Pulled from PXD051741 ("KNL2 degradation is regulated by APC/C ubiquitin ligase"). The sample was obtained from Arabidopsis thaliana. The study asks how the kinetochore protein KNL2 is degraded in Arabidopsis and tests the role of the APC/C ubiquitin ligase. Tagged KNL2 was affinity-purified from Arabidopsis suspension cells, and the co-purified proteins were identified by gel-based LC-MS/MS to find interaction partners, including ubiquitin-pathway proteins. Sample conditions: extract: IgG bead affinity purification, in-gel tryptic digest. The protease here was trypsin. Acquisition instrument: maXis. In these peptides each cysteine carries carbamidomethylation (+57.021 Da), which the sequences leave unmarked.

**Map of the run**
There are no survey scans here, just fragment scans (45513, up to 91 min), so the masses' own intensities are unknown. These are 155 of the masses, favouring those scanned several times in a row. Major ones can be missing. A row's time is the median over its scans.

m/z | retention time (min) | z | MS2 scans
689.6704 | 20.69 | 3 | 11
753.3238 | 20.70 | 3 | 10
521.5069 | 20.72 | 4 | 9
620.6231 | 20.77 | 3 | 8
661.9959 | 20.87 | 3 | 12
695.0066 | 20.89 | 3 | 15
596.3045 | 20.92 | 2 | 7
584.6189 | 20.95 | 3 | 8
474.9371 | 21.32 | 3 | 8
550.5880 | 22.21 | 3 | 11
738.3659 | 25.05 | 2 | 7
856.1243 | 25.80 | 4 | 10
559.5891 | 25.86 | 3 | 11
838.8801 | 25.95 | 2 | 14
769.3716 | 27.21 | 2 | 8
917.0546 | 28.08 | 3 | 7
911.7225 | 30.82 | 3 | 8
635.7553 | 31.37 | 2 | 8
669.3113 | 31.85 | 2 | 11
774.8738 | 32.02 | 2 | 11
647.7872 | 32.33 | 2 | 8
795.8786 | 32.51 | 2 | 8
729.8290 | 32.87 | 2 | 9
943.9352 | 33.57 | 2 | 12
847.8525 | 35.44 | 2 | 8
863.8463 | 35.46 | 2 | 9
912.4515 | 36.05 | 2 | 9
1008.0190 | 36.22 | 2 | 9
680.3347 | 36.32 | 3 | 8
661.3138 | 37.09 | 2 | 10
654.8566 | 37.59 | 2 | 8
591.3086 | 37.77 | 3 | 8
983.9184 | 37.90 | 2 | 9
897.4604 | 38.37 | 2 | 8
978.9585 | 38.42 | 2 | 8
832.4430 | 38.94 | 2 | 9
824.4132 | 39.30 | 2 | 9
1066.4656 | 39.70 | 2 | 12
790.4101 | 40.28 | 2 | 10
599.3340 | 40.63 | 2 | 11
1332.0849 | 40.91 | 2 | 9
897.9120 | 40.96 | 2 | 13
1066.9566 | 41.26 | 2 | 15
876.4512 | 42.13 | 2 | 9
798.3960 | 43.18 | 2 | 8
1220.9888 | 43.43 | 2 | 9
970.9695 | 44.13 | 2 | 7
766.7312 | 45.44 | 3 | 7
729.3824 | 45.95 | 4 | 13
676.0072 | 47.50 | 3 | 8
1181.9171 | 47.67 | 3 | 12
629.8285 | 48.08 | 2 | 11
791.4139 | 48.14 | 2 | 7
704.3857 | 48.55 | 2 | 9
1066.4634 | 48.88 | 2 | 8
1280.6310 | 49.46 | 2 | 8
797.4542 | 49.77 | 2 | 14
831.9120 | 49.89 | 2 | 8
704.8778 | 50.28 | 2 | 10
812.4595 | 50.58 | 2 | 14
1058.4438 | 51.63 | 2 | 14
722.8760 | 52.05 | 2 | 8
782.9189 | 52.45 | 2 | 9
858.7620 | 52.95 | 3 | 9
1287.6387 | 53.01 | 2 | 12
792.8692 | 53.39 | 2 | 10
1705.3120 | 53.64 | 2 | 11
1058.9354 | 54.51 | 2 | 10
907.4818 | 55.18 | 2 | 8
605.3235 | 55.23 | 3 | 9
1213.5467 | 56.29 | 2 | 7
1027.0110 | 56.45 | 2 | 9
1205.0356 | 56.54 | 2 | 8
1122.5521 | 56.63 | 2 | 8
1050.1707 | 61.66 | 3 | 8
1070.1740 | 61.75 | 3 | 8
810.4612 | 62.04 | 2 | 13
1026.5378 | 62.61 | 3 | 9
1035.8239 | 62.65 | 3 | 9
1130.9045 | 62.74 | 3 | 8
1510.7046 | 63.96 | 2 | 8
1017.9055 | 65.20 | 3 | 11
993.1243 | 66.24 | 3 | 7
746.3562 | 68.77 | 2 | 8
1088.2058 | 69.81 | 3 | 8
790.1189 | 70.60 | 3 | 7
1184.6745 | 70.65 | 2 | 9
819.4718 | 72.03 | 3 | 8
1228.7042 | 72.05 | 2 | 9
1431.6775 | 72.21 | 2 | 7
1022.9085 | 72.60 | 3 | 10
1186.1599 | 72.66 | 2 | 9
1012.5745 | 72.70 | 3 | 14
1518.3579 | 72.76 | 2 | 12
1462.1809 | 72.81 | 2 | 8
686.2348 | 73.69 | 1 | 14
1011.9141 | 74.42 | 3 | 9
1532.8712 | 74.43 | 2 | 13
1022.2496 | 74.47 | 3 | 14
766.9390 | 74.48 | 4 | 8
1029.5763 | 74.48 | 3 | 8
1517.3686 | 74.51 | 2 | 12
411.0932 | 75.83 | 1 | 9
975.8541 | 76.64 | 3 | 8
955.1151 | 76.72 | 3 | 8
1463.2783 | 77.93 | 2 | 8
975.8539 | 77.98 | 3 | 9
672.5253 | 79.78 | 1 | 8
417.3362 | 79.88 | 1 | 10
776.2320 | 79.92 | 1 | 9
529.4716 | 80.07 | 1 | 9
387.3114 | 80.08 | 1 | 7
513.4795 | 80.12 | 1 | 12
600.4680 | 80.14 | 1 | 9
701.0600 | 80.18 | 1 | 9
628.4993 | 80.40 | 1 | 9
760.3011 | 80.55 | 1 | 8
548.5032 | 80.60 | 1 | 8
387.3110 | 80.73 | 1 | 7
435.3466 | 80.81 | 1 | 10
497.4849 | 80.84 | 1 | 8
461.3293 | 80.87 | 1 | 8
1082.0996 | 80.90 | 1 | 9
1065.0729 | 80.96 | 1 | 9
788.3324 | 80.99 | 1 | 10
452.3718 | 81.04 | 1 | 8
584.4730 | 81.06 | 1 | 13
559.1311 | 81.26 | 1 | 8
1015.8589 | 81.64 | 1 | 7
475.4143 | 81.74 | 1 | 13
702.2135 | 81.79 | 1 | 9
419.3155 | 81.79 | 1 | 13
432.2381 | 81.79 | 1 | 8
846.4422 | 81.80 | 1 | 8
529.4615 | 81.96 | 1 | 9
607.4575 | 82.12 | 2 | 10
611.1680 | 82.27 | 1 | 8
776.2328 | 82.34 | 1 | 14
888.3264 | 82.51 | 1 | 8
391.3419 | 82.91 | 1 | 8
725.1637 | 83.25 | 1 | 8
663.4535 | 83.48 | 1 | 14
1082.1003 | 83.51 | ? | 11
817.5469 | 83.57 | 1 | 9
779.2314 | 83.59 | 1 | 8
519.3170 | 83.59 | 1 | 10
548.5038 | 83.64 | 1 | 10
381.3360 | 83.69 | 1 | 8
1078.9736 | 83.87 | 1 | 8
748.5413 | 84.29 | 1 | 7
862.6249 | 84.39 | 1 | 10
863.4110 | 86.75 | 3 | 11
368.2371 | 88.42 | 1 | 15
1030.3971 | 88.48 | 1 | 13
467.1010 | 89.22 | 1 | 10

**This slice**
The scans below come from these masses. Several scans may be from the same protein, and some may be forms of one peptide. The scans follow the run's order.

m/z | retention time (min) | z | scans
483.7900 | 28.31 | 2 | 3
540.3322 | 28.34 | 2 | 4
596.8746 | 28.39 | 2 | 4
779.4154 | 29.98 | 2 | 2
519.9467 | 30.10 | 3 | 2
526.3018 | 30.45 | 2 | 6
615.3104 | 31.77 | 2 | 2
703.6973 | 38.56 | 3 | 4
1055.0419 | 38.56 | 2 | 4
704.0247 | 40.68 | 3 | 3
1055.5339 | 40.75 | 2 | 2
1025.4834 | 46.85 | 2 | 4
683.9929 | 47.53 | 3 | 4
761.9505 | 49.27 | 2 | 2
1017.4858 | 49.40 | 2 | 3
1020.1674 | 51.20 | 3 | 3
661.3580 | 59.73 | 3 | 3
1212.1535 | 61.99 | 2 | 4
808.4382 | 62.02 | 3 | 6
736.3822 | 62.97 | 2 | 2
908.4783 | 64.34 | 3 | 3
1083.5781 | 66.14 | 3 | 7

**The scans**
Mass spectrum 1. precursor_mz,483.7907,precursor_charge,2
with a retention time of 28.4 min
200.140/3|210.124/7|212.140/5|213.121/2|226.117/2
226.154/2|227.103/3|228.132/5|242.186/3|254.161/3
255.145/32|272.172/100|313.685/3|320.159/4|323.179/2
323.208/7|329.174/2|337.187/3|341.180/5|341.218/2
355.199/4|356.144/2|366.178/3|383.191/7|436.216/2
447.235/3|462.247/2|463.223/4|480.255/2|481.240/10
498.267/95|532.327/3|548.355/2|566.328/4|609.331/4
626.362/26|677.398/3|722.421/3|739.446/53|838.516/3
Top candidate: QVLKPEPR [very strong, 99%]
Protein: Protein HLB1 (HLB1, Q9FHY8)
Assignments: 200.140 = a2 | 210.124 = b2-H2O | 226.154 = b4-H2O++ | 227.103 = PE internal | 228.132 = b2 | 242.186 = LK internal | 254.161 = y2-H2O | 255.145 = y2-NH3 | 272.172 = y2 | 313.685 = y5++ | 323.208 = b3-H2O | 337.187 = KPE-H2O internal | 341.218 = b3 | 355.199 = KPE internal | 480.255 = y4-H2O | 481.240 = y4-NH3 | 498.267 = y4 | 548.355 = b5-H2O | 609.331 = y5-NH3 | 626.362 = y5 | 677.398 = b6-H2O | 722.421 = y6-NH3 | 739.446 = y6 | 838.516 = y7

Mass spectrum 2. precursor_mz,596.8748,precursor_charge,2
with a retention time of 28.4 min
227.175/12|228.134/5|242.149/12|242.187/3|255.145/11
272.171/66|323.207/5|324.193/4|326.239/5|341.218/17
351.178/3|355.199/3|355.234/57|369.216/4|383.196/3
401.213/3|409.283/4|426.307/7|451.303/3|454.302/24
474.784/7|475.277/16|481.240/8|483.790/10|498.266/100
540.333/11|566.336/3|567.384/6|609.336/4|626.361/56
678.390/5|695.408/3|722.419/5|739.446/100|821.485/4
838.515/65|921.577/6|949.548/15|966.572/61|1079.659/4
Compared with scan 1, the neutral mass is about 226.17 Da heavier. Recurring here: that scan's y2, y4, y5, y6 and y7. Shifted by that mass: scan 1's b2 to 454.302 (b4 here), b3 to 567.384 (b5 here).
Top candidate: LLQVLKPEPR [very strong, 99%]
Protein: Protein HLB1 (HLB1, Q9FHY8)
Assignments: 227.175 = b2 | 228.134 = QV internal | 242.149 = LQ internal | 242.187 = LK internal | 255.145 = y2-NH3 | 272.171 = y2 | 341.218 = LQV internal | 355.199 = KPE internal | 355.234 = b3 | 401.213 = y3 | 426.307 = a4 | 454.302 = b4 | 474.784 = y8-H2O++ | 475.277 = y8-NH3++ | 481.240 = y4-NH3 | 483.790 = y8++ | 498.266 = y4 | 540.333 = y9++ | 567.384 = b5 | 609.336 = y5-NH3 | 626.361 = y5 | 722.419 = y6-NH3 | 739.446 = y6 | 821.485 = y7-NH3 | 838.515 = y7 | 921.577 = b8 | 949.548 = y8-NH3 | 966.572 = y8 | 1079.659 = y9

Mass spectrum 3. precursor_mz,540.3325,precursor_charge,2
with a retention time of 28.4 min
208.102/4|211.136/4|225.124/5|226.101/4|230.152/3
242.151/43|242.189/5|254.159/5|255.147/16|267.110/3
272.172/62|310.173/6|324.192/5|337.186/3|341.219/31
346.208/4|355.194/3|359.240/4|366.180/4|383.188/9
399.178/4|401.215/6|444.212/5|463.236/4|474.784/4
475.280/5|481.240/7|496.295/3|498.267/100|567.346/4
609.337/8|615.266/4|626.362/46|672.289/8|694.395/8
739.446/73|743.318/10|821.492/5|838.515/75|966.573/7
Compared with scan 1, the neutral mass is about 113.08 Da heavier. The peaks in common include that scan's y2, y4, y5, y6 and y7. Moved by the same mass: that scan's b2 to 341.219 (b3 here).
Top candidate: LQVLKPEPR [very strong, 99%]
Protein: Protein HLB1 (HLB1, Q9FHY8)
Assignments: 225.124 = b2-NH3 | 242.151 = b2 | 254.159 = y2-H2O | 255.147 = y2-NH3 | 272.172 = y2 | 324.192 = b3-NH3 | 341.219 = b3 | 401.215 = y3 | 474.784 = y8-H2O++ | 475.280 = y8-NH3++ | 481.240 = y4-NH3 | 498.267 = y4 | 609.337 = y5-NH3 | 626.362 = y5 | 739.446 = y6 | 821.492 = y7-NH3 | 838.515 = y7 | 966.573 = y8

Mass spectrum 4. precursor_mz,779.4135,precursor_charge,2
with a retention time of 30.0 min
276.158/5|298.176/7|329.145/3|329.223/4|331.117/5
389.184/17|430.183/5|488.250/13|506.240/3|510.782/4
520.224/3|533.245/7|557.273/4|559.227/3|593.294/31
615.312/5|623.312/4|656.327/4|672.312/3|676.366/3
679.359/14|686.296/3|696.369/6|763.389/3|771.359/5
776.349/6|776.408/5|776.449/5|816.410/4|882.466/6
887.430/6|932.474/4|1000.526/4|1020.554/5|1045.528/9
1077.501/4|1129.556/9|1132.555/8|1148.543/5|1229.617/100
Top candidate: SLKPSYSVYSSALR [very strong, 99%]
Protein: Protein HLB1 (HLB1, Q9FHY8)
Assignments: 329.223 = b3 | 615.312 = y11++ | 676.366 = b6 | 679.359 = y12++ | 696.369 = y6 | 763.389 = b7 | 882.466 = y8 | 1045.528 = y9 | 1132.555 = y10 | 1229.617 = y11

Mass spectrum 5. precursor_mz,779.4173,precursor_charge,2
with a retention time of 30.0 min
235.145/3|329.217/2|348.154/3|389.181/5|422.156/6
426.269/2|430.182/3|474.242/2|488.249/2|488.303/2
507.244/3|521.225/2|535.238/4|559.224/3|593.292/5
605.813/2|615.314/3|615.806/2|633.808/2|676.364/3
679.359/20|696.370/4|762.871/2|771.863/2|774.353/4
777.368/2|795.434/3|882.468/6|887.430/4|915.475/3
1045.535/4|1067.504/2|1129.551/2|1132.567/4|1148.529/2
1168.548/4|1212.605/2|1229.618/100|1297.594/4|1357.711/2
The same precursor as scan 4 and at about the same time. The peaks in common include that scan's b6, y6, y8, y9, y10, y11, y11++ and y12++.
Top candidate: SLKPSYSVYSSALR [very strong, 99%]
Protein: Protein HLB1 (HLB1, Q9FHY8)
Assignments: 329.217 = b3 | 348.154 = PSY internal | 426.269 = b4 | 615.314 = y11++ | 676.364 = b6 | 679.359 = y12++ | 696.370 = y6 | 795.434 = y7 | 882.468 = y8 | 1045.535 = y9 | 1132.567 = y10 | 1212.605 = y11-NH3 | 1229.618 = y11 | 1357.711 = y12

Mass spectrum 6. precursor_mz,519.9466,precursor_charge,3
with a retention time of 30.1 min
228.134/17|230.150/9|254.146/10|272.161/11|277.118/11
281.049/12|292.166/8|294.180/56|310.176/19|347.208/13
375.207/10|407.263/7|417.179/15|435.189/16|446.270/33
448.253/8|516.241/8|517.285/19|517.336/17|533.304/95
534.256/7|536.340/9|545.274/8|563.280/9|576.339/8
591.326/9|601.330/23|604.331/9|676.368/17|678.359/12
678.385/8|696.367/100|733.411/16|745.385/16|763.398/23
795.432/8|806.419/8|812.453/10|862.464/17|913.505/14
Same neutral mass as scan 5, in a different charge state and at about the same time. Shared peaks include scan 5's b6, y6 and y7.
Top candidate: SLKPSYSVYSSALR [strong, 90%]
Protein: Protein HLB1 (HLB1, Q9FHY8)
Assignments: 272.161 = SAL internal | 435.189 = PSYS internal | 446.270 = y4 | 533.304 = y5 | 534.256 = PSYSV internal | 676.368 = b6 | 678.359 = y6-H2O | 696.367 = y6 | 745.385 = b7-H2O | 763.398 = b7 | 795.432 = y7 | 862.464 = b8

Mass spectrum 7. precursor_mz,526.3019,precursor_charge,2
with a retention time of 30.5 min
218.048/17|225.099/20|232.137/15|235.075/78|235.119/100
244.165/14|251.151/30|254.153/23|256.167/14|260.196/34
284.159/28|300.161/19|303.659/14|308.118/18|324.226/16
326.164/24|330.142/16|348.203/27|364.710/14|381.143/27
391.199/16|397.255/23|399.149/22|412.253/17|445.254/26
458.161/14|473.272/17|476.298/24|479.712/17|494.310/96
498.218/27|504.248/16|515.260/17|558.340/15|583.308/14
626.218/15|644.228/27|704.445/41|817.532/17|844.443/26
Top candidate: SM[+15.9949]LPLPHLK [very strong, 99%]
Protein: Protein HLB1 (HLB1, Q9FHY8)
Assignments: 235.075 = b2 | 260.196 = y2 | 284.159 = b3-CH4SO | 324.226 = LPL internal | 348.203 = LPH internal | 397.255 = y3 | 445.254 = PLPH internal | 476.298 = y4-H2O | 494.310 = y4 | 558.340 = PLPHL internal | 704.445 = y6 | 817.532 = y7

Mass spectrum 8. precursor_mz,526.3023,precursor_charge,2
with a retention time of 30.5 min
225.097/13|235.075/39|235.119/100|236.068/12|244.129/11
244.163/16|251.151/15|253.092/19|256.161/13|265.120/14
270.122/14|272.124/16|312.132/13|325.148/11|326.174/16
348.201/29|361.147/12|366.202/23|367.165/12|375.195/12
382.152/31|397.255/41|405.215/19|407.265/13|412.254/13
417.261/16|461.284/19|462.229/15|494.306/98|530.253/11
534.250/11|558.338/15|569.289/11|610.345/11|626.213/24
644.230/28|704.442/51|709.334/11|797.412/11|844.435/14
Same precursor as scan 7 and at about the same time. Shared peaks include that scan's b2, y3, y4 and y6.
Top candidate: SM[+15.9949]LPLPHLK [very strong, 99%]
Protein: Protein HLB1 (HLB1, Q9FHY8)
Assignments: 235.075 = b2 | 348.201 = LPH internal | 397.255 = y3 | 461.284 = LPHL internal | 494.306 = y4 | 558.338 = PLPHL internal | 704.442 = y6

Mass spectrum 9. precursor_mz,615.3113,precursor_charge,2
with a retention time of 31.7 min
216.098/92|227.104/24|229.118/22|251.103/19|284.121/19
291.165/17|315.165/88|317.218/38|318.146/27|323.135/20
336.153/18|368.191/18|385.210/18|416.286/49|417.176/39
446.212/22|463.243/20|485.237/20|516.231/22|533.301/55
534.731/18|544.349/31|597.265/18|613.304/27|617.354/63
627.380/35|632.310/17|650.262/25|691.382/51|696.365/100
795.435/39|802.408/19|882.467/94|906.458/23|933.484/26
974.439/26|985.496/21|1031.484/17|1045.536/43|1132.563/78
Against scan 4, this peptide measures about 328.20 Da lighter. Shared peaks include scan 4's y6, y8, y9 and y10.
Top candidate: PSYSVYSSALR [very strong, 99%]
Protein: Protein HLB1 (HLB1, Q9FHY8)
Assignments: 417.176 = b4-H2O | 533.301 = y5 | 696.365 = y6 | 795.435 = y7 | 882.467 = y8 | 1045.536 = y9 | 1132.563 = y10

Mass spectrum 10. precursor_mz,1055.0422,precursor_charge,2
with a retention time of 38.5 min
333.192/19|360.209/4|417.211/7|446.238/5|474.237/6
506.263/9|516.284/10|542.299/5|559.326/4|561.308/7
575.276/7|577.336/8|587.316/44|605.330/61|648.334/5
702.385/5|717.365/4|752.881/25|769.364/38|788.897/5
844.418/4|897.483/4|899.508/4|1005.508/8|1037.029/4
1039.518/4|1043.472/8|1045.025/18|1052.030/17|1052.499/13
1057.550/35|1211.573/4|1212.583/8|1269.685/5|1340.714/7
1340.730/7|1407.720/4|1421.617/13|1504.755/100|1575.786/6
Top candidate: VGYLTAPPVGNSLAPHSDWK [strong, 90%]
Protein: Protein HLB1 (HLB1, Q9FHY8)
Assignments: 333.192 = y2 | 516.284 = b5-H2O | 577.336 = a6 | 587.316 = b6-H2O | 605.330 = b6 | 702.385 = b7 | 752.881 = y14++ | 769.364 = y6 | 1005.508 = y19++ | 1211.573 = y11 | 1269.685 = b13 | 1340.714 = b14 | 1504.755 = y14 | 1575.786 = y15

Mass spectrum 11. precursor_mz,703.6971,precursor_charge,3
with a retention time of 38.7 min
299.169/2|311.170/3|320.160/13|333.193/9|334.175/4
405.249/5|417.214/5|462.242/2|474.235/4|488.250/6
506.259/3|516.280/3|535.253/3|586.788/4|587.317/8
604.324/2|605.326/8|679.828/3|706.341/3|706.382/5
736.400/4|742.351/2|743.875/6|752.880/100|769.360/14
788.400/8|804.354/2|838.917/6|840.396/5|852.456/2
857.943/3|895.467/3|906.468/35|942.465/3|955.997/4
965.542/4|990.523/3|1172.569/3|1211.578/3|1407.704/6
Same neutral mass as scan 10, at another charge and at about the same time. Recurring here: scan 10's b6, y2, y6, y11 and y14++.
Top candidate: VGYLTAPPVGNSLAPHSDWK [very strong, 99%]
Protein: Protein HLB1 (HLB1, Q9FHY8)
Assignments: 320.160 = b3 | 333.193 = y2 | 334.175 = GYL internal | 516.280 = b5-H2O | 535.253 = y4 | 587.317 = b6-H2O | 605.326 = b6 | 743.875 = y14-H2O++ | 752.880 = y14++ | 769.360 = y6 | 788.400 = y15++ | 838.917 = y16++ | 840.396 = y7 | 895.467 = y17++ | 1211.578 = y11 | 1407.704 = y13

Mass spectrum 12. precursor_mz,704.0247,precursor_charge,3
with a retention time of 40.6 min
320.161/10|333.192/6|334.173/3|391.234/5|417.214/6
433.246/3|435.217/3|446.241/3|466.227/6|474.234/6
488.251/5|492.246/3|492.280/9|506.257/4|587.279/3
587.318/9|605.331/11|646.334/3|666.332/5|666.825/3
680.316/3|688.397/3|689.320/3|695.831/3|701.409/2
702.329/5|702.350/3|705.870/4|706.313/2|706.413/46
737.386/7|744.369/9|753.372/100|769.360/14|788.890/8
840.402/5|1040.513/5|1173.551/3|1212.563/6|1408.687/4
Compared with scan 10, the neutral mass is about 0.98 Da heavier. The peaks in common include scan 10's b6, y2 and y6. Shifted by that mass, divided by the ion's charge: that scan's y11 to 1212.563, y14++ to 753.372.
Top candidate: VGYLTAPPVGN[+0.9840]SLAPHSDWK [strong, 95%]
Protein: Protein HLB1 (HLB1, Q9FHY8)
Assignments: 320.161 = b3 | 333.192 = y2 | 433.246 = b4 | 466.227 = PPVGN[+0.9840] internal | 587.318 = b6-H2O | 605.331 = b6 | 744.369 = y14-H2O++ | 753.372 = y14++ | 769.360 = y6 | 788.890 = y15++ | 840.402 = y7 | 1040.513 = y9 | 1212.563 = y11 | 1408.687 = y13

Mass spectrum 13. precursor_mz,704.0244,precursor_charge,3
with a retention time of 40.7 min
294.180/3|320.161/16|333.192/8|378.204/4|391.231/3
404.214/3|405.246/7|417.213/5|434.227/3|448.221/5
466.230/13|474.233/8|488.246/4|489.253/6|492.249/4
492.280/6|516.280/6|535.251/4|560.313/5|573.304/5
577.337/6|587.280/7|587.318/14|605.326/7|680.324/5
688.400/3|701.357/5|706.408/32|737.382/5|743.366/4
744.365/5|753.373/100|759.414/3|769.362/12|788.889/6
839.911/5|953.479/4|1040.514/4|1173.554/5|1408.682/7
The same precursor as scan 12 and at about the same time. Shared peaks include scan 12's b3, b6, y2, y6, y9, y13, y14++ and y15++.
Top candidate: VGYLTAPPVGN[+0.9840]SLAPHSDWK [strong, 90%]
Protein: Protein HLB1 (HLB1, Q9FHY8)
Assignments: 294.180 = PPV internal | 320.161 = b3 | 333.192 = y2 | 378.204 = YLT internal | 448.221 = y3 | 466.230 = PPVGN[+0.9840] internal | 516.280 = b5-H2O | 535.251 = y4 | 577.337 = a6 | 587.318 = b6-H2O | 605.326 = b6 | 744.365 = y14-H2O++ | 753.373 = y14++ | 769.362 = y6 | 788.889 = y15++ | 953.479 = y8 | 1040.514 = y9 | 1408.682 = y13

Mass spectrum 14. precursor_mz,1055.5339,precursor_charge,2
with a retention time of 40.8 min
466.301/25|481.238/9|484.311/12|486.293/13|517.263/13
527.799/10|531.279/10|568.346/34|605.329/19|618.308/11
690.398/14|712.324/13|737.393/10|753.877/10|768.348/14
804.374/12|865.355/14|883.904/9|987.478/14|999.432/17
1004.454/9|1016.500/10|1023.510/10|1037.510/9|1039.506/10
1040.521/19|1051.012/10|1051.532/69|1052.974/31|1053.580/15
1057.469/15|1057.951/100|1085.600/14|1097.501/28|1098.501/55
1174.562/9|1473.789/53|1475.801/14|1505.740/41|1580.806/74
Top candidate: VGYLTAPPVGN[+0.9840]SLAPHSDWK [very weak, 35%]; alternatively anything else [moderate, 65%]
Protein: Protein HLB1 (HLB1, Q9FHY8), if the peptide is right
Assignments: 605.329 = b6 | 1023.510 = y9-NH3 | 1040.521 = y9 | 1505.740 = y14

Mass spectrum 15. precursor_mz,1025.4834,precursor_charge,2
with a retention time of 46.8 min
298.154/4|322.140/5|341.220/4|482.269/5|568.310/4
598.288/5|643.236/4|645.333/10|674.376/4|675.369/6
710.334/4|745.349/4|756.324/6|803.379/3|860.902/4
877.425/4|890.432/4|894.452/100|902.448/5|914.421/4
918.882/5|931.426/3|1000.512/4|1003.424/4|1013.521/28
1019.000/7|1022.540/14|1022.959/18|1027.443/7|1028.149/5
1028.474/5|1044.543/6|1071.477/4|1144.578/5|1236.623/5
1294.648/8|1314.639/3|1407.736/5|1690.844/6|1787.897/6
Top candidate: DM[+15.9949]PPGELYSQSAIYIAAAH [strong, 90%]
Protein: Protein HLB1 (HLB1, Q9FHY8)
Assignments: 298.154 = y3 | 482.269 = y5 | 643.236 = b6 | 645.333 = y6 | 756.324 = b7 | 894.452 = y17++ | 1044.543 = y10 | 1294.648 = y12 | 1407.736 = y13 | 1690.844 = y16 | 1787.897 = y17

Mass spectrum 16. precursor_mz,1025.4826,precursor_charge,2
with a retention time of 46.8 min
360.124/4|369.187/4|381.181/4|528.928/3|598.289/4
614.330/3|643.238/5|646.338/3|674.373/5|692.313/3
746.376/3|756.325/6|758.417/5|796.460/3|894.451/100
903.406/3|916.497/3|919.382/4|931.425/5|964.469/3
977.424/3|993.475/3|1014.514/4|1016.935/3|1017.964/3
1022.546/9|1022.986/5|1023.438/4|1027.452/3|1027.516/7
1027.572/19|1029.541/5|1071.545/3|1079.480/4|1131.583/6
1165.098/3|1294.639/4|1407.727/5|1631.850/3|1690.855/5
The same precursor as scan 15 and at about the same time. Shared peaks include scan 15's b6, b7, y12, y13, y16 and y17++.
Top candidate: DM[+15.9949]PPGELYSQSAIYIAAAH [strong, 90%]
Protein: Protein HLB1 (HLB1, Q9FHY8)
Assignments: 360.124 = b3 | 369.187 = y4 | 643.238 = b6 | 756.325 = b7 | 758.417 = y7 | 894.451 = y17++ | 916.497 = y9 | 919.382 = b8 | 1027.516 = y10-NH3 | 1131.583 = y11 | 1294.639 = y12 | 1407.727 = y13 | 1690.855 = y16

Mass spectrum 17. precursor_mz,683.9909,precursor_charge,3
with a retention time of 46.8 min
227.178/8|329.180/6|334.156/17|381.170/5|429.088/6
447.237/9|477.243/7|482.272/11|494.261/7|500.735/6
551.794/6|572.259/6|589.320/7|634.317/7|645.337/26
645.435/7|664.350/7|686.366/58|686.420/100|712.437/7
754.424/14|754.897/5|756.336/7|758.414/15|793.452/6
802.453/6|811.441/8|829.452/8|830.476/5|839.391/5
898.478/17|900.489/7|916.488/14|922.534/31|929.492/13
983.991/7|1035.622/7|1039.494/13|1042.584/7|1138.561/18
The same neutral mass as scan 16, in a different charge state and at about the same time. Shared peaks include scan 16's b7, y7 and y9.
Top candidate: DM[+15.9949]PPGELYSQSAIYIAAAH [strong, 85%]; alternatively anything else [very weak, 15%]
Protein: Protein HLB1 (HLB1, Q9FHY8)
Assignments: 482.272 = y5 | 645.337 = y6 | 756.336 = b7 | 758.414 = y7 | 829.452 = y8 | 898.478 = y9-H2O | 916.488 = y9

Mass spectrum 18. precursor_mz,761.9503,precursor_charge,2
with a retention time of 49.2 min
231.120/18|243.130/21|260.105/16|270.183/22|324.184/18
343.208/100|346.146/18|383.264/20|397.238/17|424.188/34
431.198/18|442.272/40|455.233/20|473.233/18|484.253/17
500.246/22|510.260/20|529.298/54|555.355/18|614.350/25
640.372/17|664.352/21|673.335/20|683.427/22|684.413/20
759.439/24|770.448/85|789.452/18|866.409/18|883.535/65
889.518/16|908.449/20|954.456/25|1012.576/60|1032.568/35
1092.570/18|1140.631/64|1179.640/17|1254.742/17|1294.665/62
Top candidate: GLVLQELSQIVPAR [very strong, 99%]
Protein: Protein HLB1 (HLB1, Q9FHY8)
Assignments: 270.183 = b3 | 343.208 = y3 | 383.264 = b4 | 442.272 = y4 | 555.355 = y5 | 640.372 = b6 | 683.427 = y6 | 770.448 = y7 | 883.535 = y8 | 1012.576 = y9 | 1140.631 = y10

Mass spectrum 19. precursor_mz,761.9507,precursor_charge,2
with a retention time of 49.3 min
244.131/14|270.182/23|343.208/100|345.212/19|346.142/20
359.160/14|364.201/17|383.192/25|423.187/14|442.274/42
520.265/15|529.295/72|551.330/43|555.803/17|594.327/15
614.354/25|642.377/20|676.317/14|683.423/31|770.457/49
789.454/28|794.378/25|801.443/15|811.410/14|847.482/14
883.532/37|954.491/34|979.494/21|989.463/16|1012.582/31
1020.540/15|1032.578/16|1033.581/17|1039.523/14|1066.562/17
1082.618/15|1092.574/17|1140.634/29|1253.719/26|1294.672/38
Same precursor as scan 18 and at about the same time. Recurring here: that scan's b3, y3, y4, y6, y7, y8, y9 and y10.
Top candidate: GLVLQELSQIVPAR [very strong, 99%]
Protein: Protein HLB1 (HLB1, Q9FHY8)
Assignments: 270.182 = b3 | 343.208 = y3 | 442.274 = y4 | 683.423 = y6 | 770.457 = y7 | 883.532 = y8 | 1012.582 = y9 | 1140.634 = y10 | 1253.719 = y11

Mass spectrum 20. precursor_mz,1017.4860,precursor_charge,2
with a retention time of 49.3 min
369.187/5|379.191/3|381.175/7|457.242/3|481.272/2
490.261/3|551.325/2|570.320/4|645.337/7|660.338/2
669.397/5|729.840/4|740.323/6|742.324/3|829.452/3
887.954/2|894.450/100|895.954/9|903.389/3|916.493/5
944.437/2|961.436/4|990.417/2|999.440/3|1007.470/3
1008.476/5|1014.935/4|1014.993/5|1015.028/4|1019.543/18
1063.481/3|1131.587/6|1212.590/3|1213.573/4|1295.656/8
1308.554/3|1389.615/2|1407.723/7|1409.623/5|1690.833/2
Compared with scan 16, this peptide measures about 15.99 Da lighter. The peaks in common include scan 16's y4, y9, y11, y13, y16 and y17++. Moved by the same mass: scan 16's b7 to 740.323, b8 to 903.389.
Top candidate: DMPPGELYSQSAIYIAAAH [very strong, 99%]
Protein: Protein HLB1 (HLB1, Q9FHY8)
Assignments: 369.187 = y4 | 381.175 = PPGE internal | 645.337 = y6 | 740.323 = b7 | 829.452 = y8 | 894.450 = y17++ | 903.389 = b8 | 916.493 = y9 | 990.417 = b9 | 1008.476 = precursor-H2O++ | 1131.587 = y11 | 1389.615 = b13 | 1407.723 = y13 | 1690.833 = y16

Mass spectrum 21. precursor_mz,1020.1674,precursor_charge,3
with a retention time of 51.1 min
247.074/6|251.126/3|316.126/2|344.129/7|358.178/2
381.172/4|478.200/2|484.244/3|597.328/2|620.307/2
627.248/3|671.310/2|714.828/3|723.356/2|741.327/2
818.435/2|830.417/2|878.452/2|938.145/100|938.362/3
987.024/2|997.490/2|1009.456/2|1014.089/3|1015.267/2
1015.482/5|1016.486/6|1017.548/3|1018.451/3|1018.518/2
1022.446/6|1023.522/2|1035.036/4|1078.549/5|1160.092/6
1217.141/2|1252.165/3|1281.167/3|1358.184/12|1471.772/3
Top candidate: DMPPGELYSQSAIYIAAAHSLKPSYSVY [strong, 90%]
Protein: Protein HLB1 (HLB1, Q9FHY8)
Assignments: 247.074 = b2 | 344.129 = b3 | 627.248 = b6 | 938.145 = y26+++ | 1035.036 = y19++ | 1078.549 = y20++ | 1160.092 = y21++ | 1281.167 = y23++ | 1358.184 = y25++

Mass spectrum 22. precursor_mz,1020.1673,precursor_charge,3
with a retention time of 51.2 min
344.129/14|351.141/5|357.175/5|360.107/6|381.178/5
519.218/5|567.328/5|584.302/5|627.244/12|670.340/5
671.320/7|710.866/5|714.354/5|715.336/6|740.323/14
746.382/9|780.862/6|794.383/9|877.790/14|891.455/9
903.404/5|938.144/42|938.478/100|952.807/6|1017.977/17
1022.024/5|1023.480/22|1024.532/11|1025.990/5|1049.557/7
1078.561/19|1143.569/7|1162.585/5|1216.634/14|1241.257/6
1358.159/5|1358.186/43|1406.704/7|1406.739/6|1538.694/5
The same precursor as scan 21 and at about the same time. Recurring here: that scan's b3, b6, y20++, y25++ and y26+++.
Top candidate: DMPPGELYSQSAIYIAAAHSLKPSYSVY [weak, 60%]; alternatively anything else [weak, 40%]
Protein: Protein HLB1 (HLB1, Q9FHY8), if the peptide is right
Assignments: 344.129 = b3 | 381.178 = PPGE internal | 627.244 = b6 | 715.336 = y6 | 740.323 = b7 | 903.404 = b8 | 938.144 = y26+++ | 938.478 = y26+++ iso1 | 1078.561 = y20++ | 1162.585 = y10-H2O | 1216.634 = y22++ | 1358.186 = y25++ | 1406.704 = y26++

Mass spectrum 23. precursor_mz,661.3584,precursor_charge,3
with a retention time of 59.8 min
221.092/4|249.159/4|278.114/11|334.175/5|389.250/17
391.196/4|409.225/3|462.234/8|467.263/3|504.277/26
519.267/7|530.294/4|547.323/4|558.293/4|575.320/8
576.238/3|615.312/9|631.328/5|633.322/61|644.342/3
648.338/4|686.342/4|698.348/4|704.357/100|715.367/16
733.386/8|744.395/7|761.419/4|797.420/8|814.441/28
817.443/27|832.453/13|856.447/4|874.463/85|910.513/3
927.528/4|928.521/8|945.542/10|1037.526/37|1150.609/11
Top candidate: AIYNLGTVLYGLAEDTLR [very strong, 99%]
Protein: Protein HLB1 (HLB1, Q9FHY8)
Assignments: 221.092 = YG internal | 278.114 = YN internal | 334.175 = LYG internal | 389.250 = y3 | 391.196 = IYN internal | 409.225 = y7++ | 462.234 = b4 | 504.277 = y4 | 519.267 = y9++ | 547.323 = a5 | 558.293 = b5-NH3 | 575.320 = b5 | 615.312 = b6-NH3 | 633.322 = y5 | 686.342 = y6-H2O | 704.357 = y6 | 733.386 = b7 | 814.441 = b8-H2O | 817.443 = y7 | 832.453 = b8 | 856.447 = y8-H2O | 874.463 = y8 | 927.528 = b9-H2O | 928.521 = b9-NH3 | 945.542 = b9 | 1037.526 = y9 | 1150.609 = y10

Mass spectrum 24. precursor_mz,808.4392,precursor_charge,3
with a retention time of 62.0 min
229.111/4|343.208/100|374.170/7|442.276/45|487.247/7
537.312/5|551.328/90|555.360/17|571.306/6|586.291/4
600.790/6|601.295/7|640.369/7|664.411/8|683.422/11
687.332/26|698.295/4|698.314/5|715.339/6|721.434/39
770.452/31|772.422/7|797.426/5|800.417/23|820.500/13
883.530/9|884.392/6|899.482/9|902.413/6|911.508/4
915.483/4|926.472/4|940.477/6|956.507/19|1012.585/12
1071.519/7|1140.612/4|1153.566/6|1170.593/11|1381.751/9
Against scan 19, this peptide measures about 900.41 Da heavier. Recurring here: scan 19's y3, y4, y6, y7, y8 and y9. Shifted by that mass: that scan's b3 to 1170.593 (b11 here).
Top candidate: SSQALNNWGLVLQELSQIVPAR [very strong, 99%]
Protein: Protein HLB1 (HLB1, Q9FHY8)
Assignments: 343.208 = y3 | 374.170 = b4 | 442.276 = y4 | 487.247 = b5 | 555.360 = y5 | 601.295 = b6 | 683.422 = y6 | 698.314 = b7-NH3 | 715.339 = b7 | 770.452 = y7 | 883.530 = y8 | 884.392 = b8-NH3 | 1012.585 = y9 | 1071.519 = b10 | 1153.566 = b11-NH3 | 1170.593 = b11

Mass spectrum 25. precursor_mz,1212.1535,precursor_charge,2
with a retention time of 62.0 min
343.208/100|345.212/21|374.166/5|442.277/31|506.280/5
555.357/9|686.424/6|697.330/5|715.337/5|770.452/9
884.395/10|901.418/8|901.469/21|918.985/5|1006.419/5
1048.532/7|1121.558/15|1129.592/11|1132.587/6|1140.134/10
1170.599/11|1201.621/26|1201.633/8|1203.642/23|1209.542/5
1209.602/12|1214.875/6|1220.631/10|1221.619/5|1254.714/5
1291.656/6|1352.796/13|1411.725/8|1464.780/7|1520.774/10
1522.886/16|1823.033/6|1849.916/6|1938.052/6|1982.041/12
Same neutral mass as scan 24, at another charge and at about the same time. Recurring here: that scan's b4, b7, b11, y3, y4, y5 and y7.
Top candidate: SSQALNNWGLVLQELSQIVPAR [very strong, 99%]
Protein: Protein HLB1 (HLB1, Q9FHY8)
Assignments: 343.208 = y3 | 374.166 = b4 | 442.277 = y4 | 555.357 = y5 | 697.330 = b7-H2O | 715.337 = b7 | 770.452 = y7 | 884.395 = b8-NH3 | 901.418 = b8 | 1170.599 = b11 | 1203.642 = precursor-NH3++ | 1352.796 = y12 | 1411.725 = b13 | 1522.886 = y14 | 1823.033 = y16 | 1982.041 = b18

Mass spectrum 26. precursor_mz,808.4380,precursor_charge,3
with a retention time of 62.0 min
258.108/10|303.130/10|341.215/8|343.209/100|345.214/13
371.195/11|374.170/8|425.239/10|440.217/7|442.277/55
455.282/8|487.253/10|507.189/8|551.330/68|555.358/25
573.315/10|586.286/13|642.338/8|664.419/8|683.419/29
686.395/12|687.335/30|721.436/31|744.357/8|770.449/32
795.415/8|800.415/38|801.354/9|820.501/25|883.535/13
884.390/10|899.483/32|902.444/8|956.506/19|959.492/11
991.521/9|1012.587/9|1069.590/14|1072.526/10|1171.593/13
Same neutral mass as scan 25, at another charge and at about the same time. Recurring here: scan 25's b4, y3, y4, y5 and y7.
Top candidate: SSQALNNWGLVLQELSQIVPAR [strong, 90%]
Protein: Protein HLB1 (HLB1, Q9FHY8)
Assignments: 303.130 = b3 | 341.215 = VLQ internal | 343.209 = y3 | 374.170 = b4 | 442.277 = y4 | 487.253 = b5 | 555.358 = y5 | 683.419 = y6 | 770.449 = y7 | 883.535 = y8 | 884.390 = b8-NH3 | 1012.587 = y9

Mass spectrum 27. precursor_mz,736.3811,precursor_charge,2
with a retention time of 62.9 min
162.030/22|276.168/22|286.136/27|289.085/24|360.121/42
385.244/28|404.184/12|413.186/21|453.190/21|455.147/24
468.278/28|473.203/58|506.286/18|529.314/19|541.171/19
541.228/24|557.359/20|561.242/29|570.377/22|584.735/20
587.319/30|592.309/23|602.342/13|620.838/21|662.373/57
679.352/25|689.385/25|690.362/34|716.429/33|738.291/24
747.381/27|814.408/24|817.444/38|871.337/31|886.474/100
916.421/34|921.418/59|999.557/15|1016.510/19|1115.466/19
Top candidate: [+42.0106]-MDAILPVPVDGFR [strong, 90%]
Protein: Scarecrow-like protein 30 (SCL30, Q9SNB8)
Assignments: 289.085 = b2 | 360.121 = b3 | 473.203 = b4 | 690.362 = y6 | 886.474 = y8 | 999.557 = y9

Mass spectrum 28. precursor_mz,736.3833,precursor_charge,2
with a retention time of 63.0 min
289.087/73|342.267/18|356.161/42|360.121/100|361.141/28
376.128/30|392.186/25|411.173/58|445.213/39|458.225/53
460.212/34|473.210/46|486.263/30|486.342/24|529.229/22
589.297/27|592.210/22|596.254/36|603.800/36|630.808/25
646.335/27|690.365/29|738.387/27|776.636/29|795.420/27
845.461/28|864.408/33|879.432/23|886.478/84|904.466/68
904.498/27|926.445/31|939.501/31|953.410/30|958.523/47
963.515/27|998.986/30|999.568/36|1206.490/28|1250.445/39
The same precursor as scan 27 and at about the same time. Recurring here: that scan's b2, b3, b4, y6, y8 and y9.
Top candidate: [+42.0106]-MDAILPVPVDGFR [strong, 90%]
Protein: Scarecrow-like protein 30 (SCL30, Q9SNB8)
Assignments: 289.087 = b2 | 360.121 = b3 | 445.213 = a4 | 473.210 = b4 | 690.365 = y6 | 886.478 = y8 | 999.568 = y9

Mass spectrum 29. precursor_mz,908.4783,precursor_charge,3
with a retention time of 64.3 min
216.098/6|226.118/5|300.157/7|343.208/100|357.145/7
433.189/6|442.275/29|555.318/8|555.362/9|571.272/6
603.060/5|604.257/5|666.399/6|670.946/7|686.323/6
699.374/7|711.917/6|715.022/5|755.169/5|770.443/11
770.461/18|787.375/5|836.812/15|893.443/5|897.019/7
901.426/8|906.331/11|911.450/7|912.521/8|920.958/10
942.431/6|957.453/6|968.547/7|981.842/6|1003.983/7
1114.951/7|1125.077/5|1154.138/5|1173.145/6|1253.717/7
Compared with scan 24, this peptide measures about 300.12 Da heavier. The peaks in common include that scan's y3, y4, y5 and y7. Shifted by that mass: scan 24's b5 to 787.375 (b7 here), b6 to 901.426 (b8 here).
Top candidate: WNSSQALNNWGLVLQELSQIVPAR [strong, 90%]
Protein: Protein HLB1 (HLB1, Q9FHY8)
Assignments: 216.098 = SQ internal | 343.208 = y3 | 442.275 = y4 | 555.362 = y5 | 666.399 = y6-NH3 | 770.443 = y7 | 787.375 = b7 | 901.426 = b8 | 1253.717 = y11

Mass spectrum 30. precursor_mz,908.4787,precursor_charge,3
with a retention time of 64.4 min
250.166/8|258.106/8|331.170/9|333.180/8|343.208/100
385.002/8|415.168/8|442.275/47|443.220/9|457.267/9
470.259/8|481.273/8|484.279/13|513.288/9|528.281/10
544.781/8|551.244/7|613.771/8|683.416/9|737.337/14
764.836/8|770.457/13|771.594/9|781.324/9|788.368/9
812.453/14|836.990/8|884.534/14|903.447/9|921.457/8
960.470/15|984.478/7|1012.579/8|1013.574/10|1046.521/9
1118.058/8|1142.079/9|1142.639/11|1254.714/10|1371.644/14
Same precursor as scan 29 and at about the same time. Shared peaks include that scan's y3, y4 and y7.
Top candidate: WNSSQALNNWGLVLQELSQIVPAR [strong, 90%]
Protein: Protein HLB1 (HLB1, Q9FHY8)
Assignments: 343.208 = y3 | 442.275 = y4 | 470.259 = VLQE internal | 484.279 = LQEL internal | 683.416 = y6 | 770.457 = y7 | 1012.579 = y9 | 1013.574 = y9 iso1 | 1371.644 = b12

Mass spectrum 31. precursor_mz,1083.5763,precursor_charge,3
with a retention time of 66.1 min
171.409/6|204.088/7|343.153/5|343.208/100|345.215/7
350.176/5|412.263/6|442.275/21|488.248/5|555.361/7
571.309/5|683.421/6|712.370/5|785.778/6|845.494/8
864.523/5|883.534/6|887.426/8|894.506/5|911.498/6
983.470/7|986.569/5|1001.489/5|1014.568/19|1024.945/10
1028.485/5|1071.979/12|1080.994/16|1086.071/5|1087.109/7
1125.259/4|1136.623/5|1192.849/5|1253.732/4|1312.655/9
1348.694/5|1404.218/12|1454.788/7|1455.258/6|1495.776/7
Relative to scan 30, this peptide measures about 525.29 Da heavier. The peaks in common include scan 30's y3, y4 and y6.
Top candidate: AVQLNWNSSQALNNWGLVLQELSQIVPAR [strong, 90%]
Protein: Protein HLB1 (HLB1, Q9FHY8)
Assignments: 343.208 = y3 | 412.263 = b4 | 442.275 = y4 | 555.361 = y5 | 683.421 = y6 | 712.370 = b6 | 883.534 = y8 | 983.470 = b9-NH3 | 1253.732 = y11 | 1312.655 = b12

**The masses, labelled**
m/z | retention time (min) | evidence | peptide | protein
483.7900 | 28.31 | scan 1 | QVLKPEPR | HLB1
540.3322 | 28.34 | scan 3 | LQVLKPEPR | HLB1
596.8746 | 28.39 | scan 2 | LLQVLKPEPR | HLB1
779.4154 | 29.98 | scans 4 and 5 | SLKPSYSVYSSALR | HLB1
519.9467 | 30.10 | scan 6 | SLKPSYSVYSSALR | HLB1
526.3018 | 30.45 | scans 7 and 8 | SM[+15.9949]LPLPHLK | HLB1
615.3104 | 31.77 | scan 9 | PSYSVYSSALR | HLB1
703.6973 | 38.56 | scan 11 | VGYLTAPPVGNSLAPHSDWK | HLB1
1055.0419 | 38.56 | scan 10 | VGYLTAPPVGNSLAPHSDWK | HLB1
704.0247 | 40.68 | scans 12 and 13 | VGYLTAPPVGN[+0.9840]SLAPHSDWK | HLB1
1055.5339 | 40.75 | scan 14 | VGYLTAPPVGN[+0.9840]SLAPHSDWK (only a guess) | HLB1, if the peptide is right
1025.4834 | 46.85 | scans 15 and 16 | DM[+15.9949]PPGELYSQSAIYIAAAH | HLB1
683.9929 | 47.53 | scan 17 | DM[+15.9949]PPGELYSQSAIYIAAAH | HLB1
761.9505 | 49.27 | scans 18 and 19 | GLVLQELSQIVPAR | HLB1
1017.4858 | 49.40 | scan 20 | DMPPGELYSQSAIYIAAAH | HLB1
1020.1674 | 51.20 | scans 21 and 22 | DMPPGELYSQSAIYIAAAHSLKPSYSVY | HLB1
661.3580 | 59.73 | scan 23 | AIYNLGTVLYGLAEDTLR | HLB1
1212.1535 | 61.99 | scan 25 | SSQALNNWGLVLQELSQIVPAR | HLB1
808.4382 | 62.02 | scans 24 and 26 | SSQALNNWGLVLQELSQIVPAR | HLB1
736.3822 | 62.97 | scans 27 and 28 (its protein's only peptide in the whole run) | [+42.0106]-MDAILPVPVDGFR | SCL30 (rests on one peptide)
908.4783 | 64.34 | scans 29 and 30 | WNSSQALNNWGLVLQELSQIVPAR | HLB1
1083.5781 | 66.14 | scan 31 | AVQLNWNSSQALNNWGLVLQELSQIVPAR | HLB1

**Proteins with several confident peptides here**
- Scans 1, 2, 3, 4, 5, 6, 7, 8, 9, 10, 11, 12, 13, 15, 16, 17, 18, 19, 20, 21, 23, 24, 25, 26, 29, 30 and 31: 14 peptides of Protein HLB1 (HLB1, Q9FHY8). These scans cover residues 308-336, 362-379, 388-420, 424-452 and 463-472 of its 565 residues. Scans 14 and 22 may belong here too.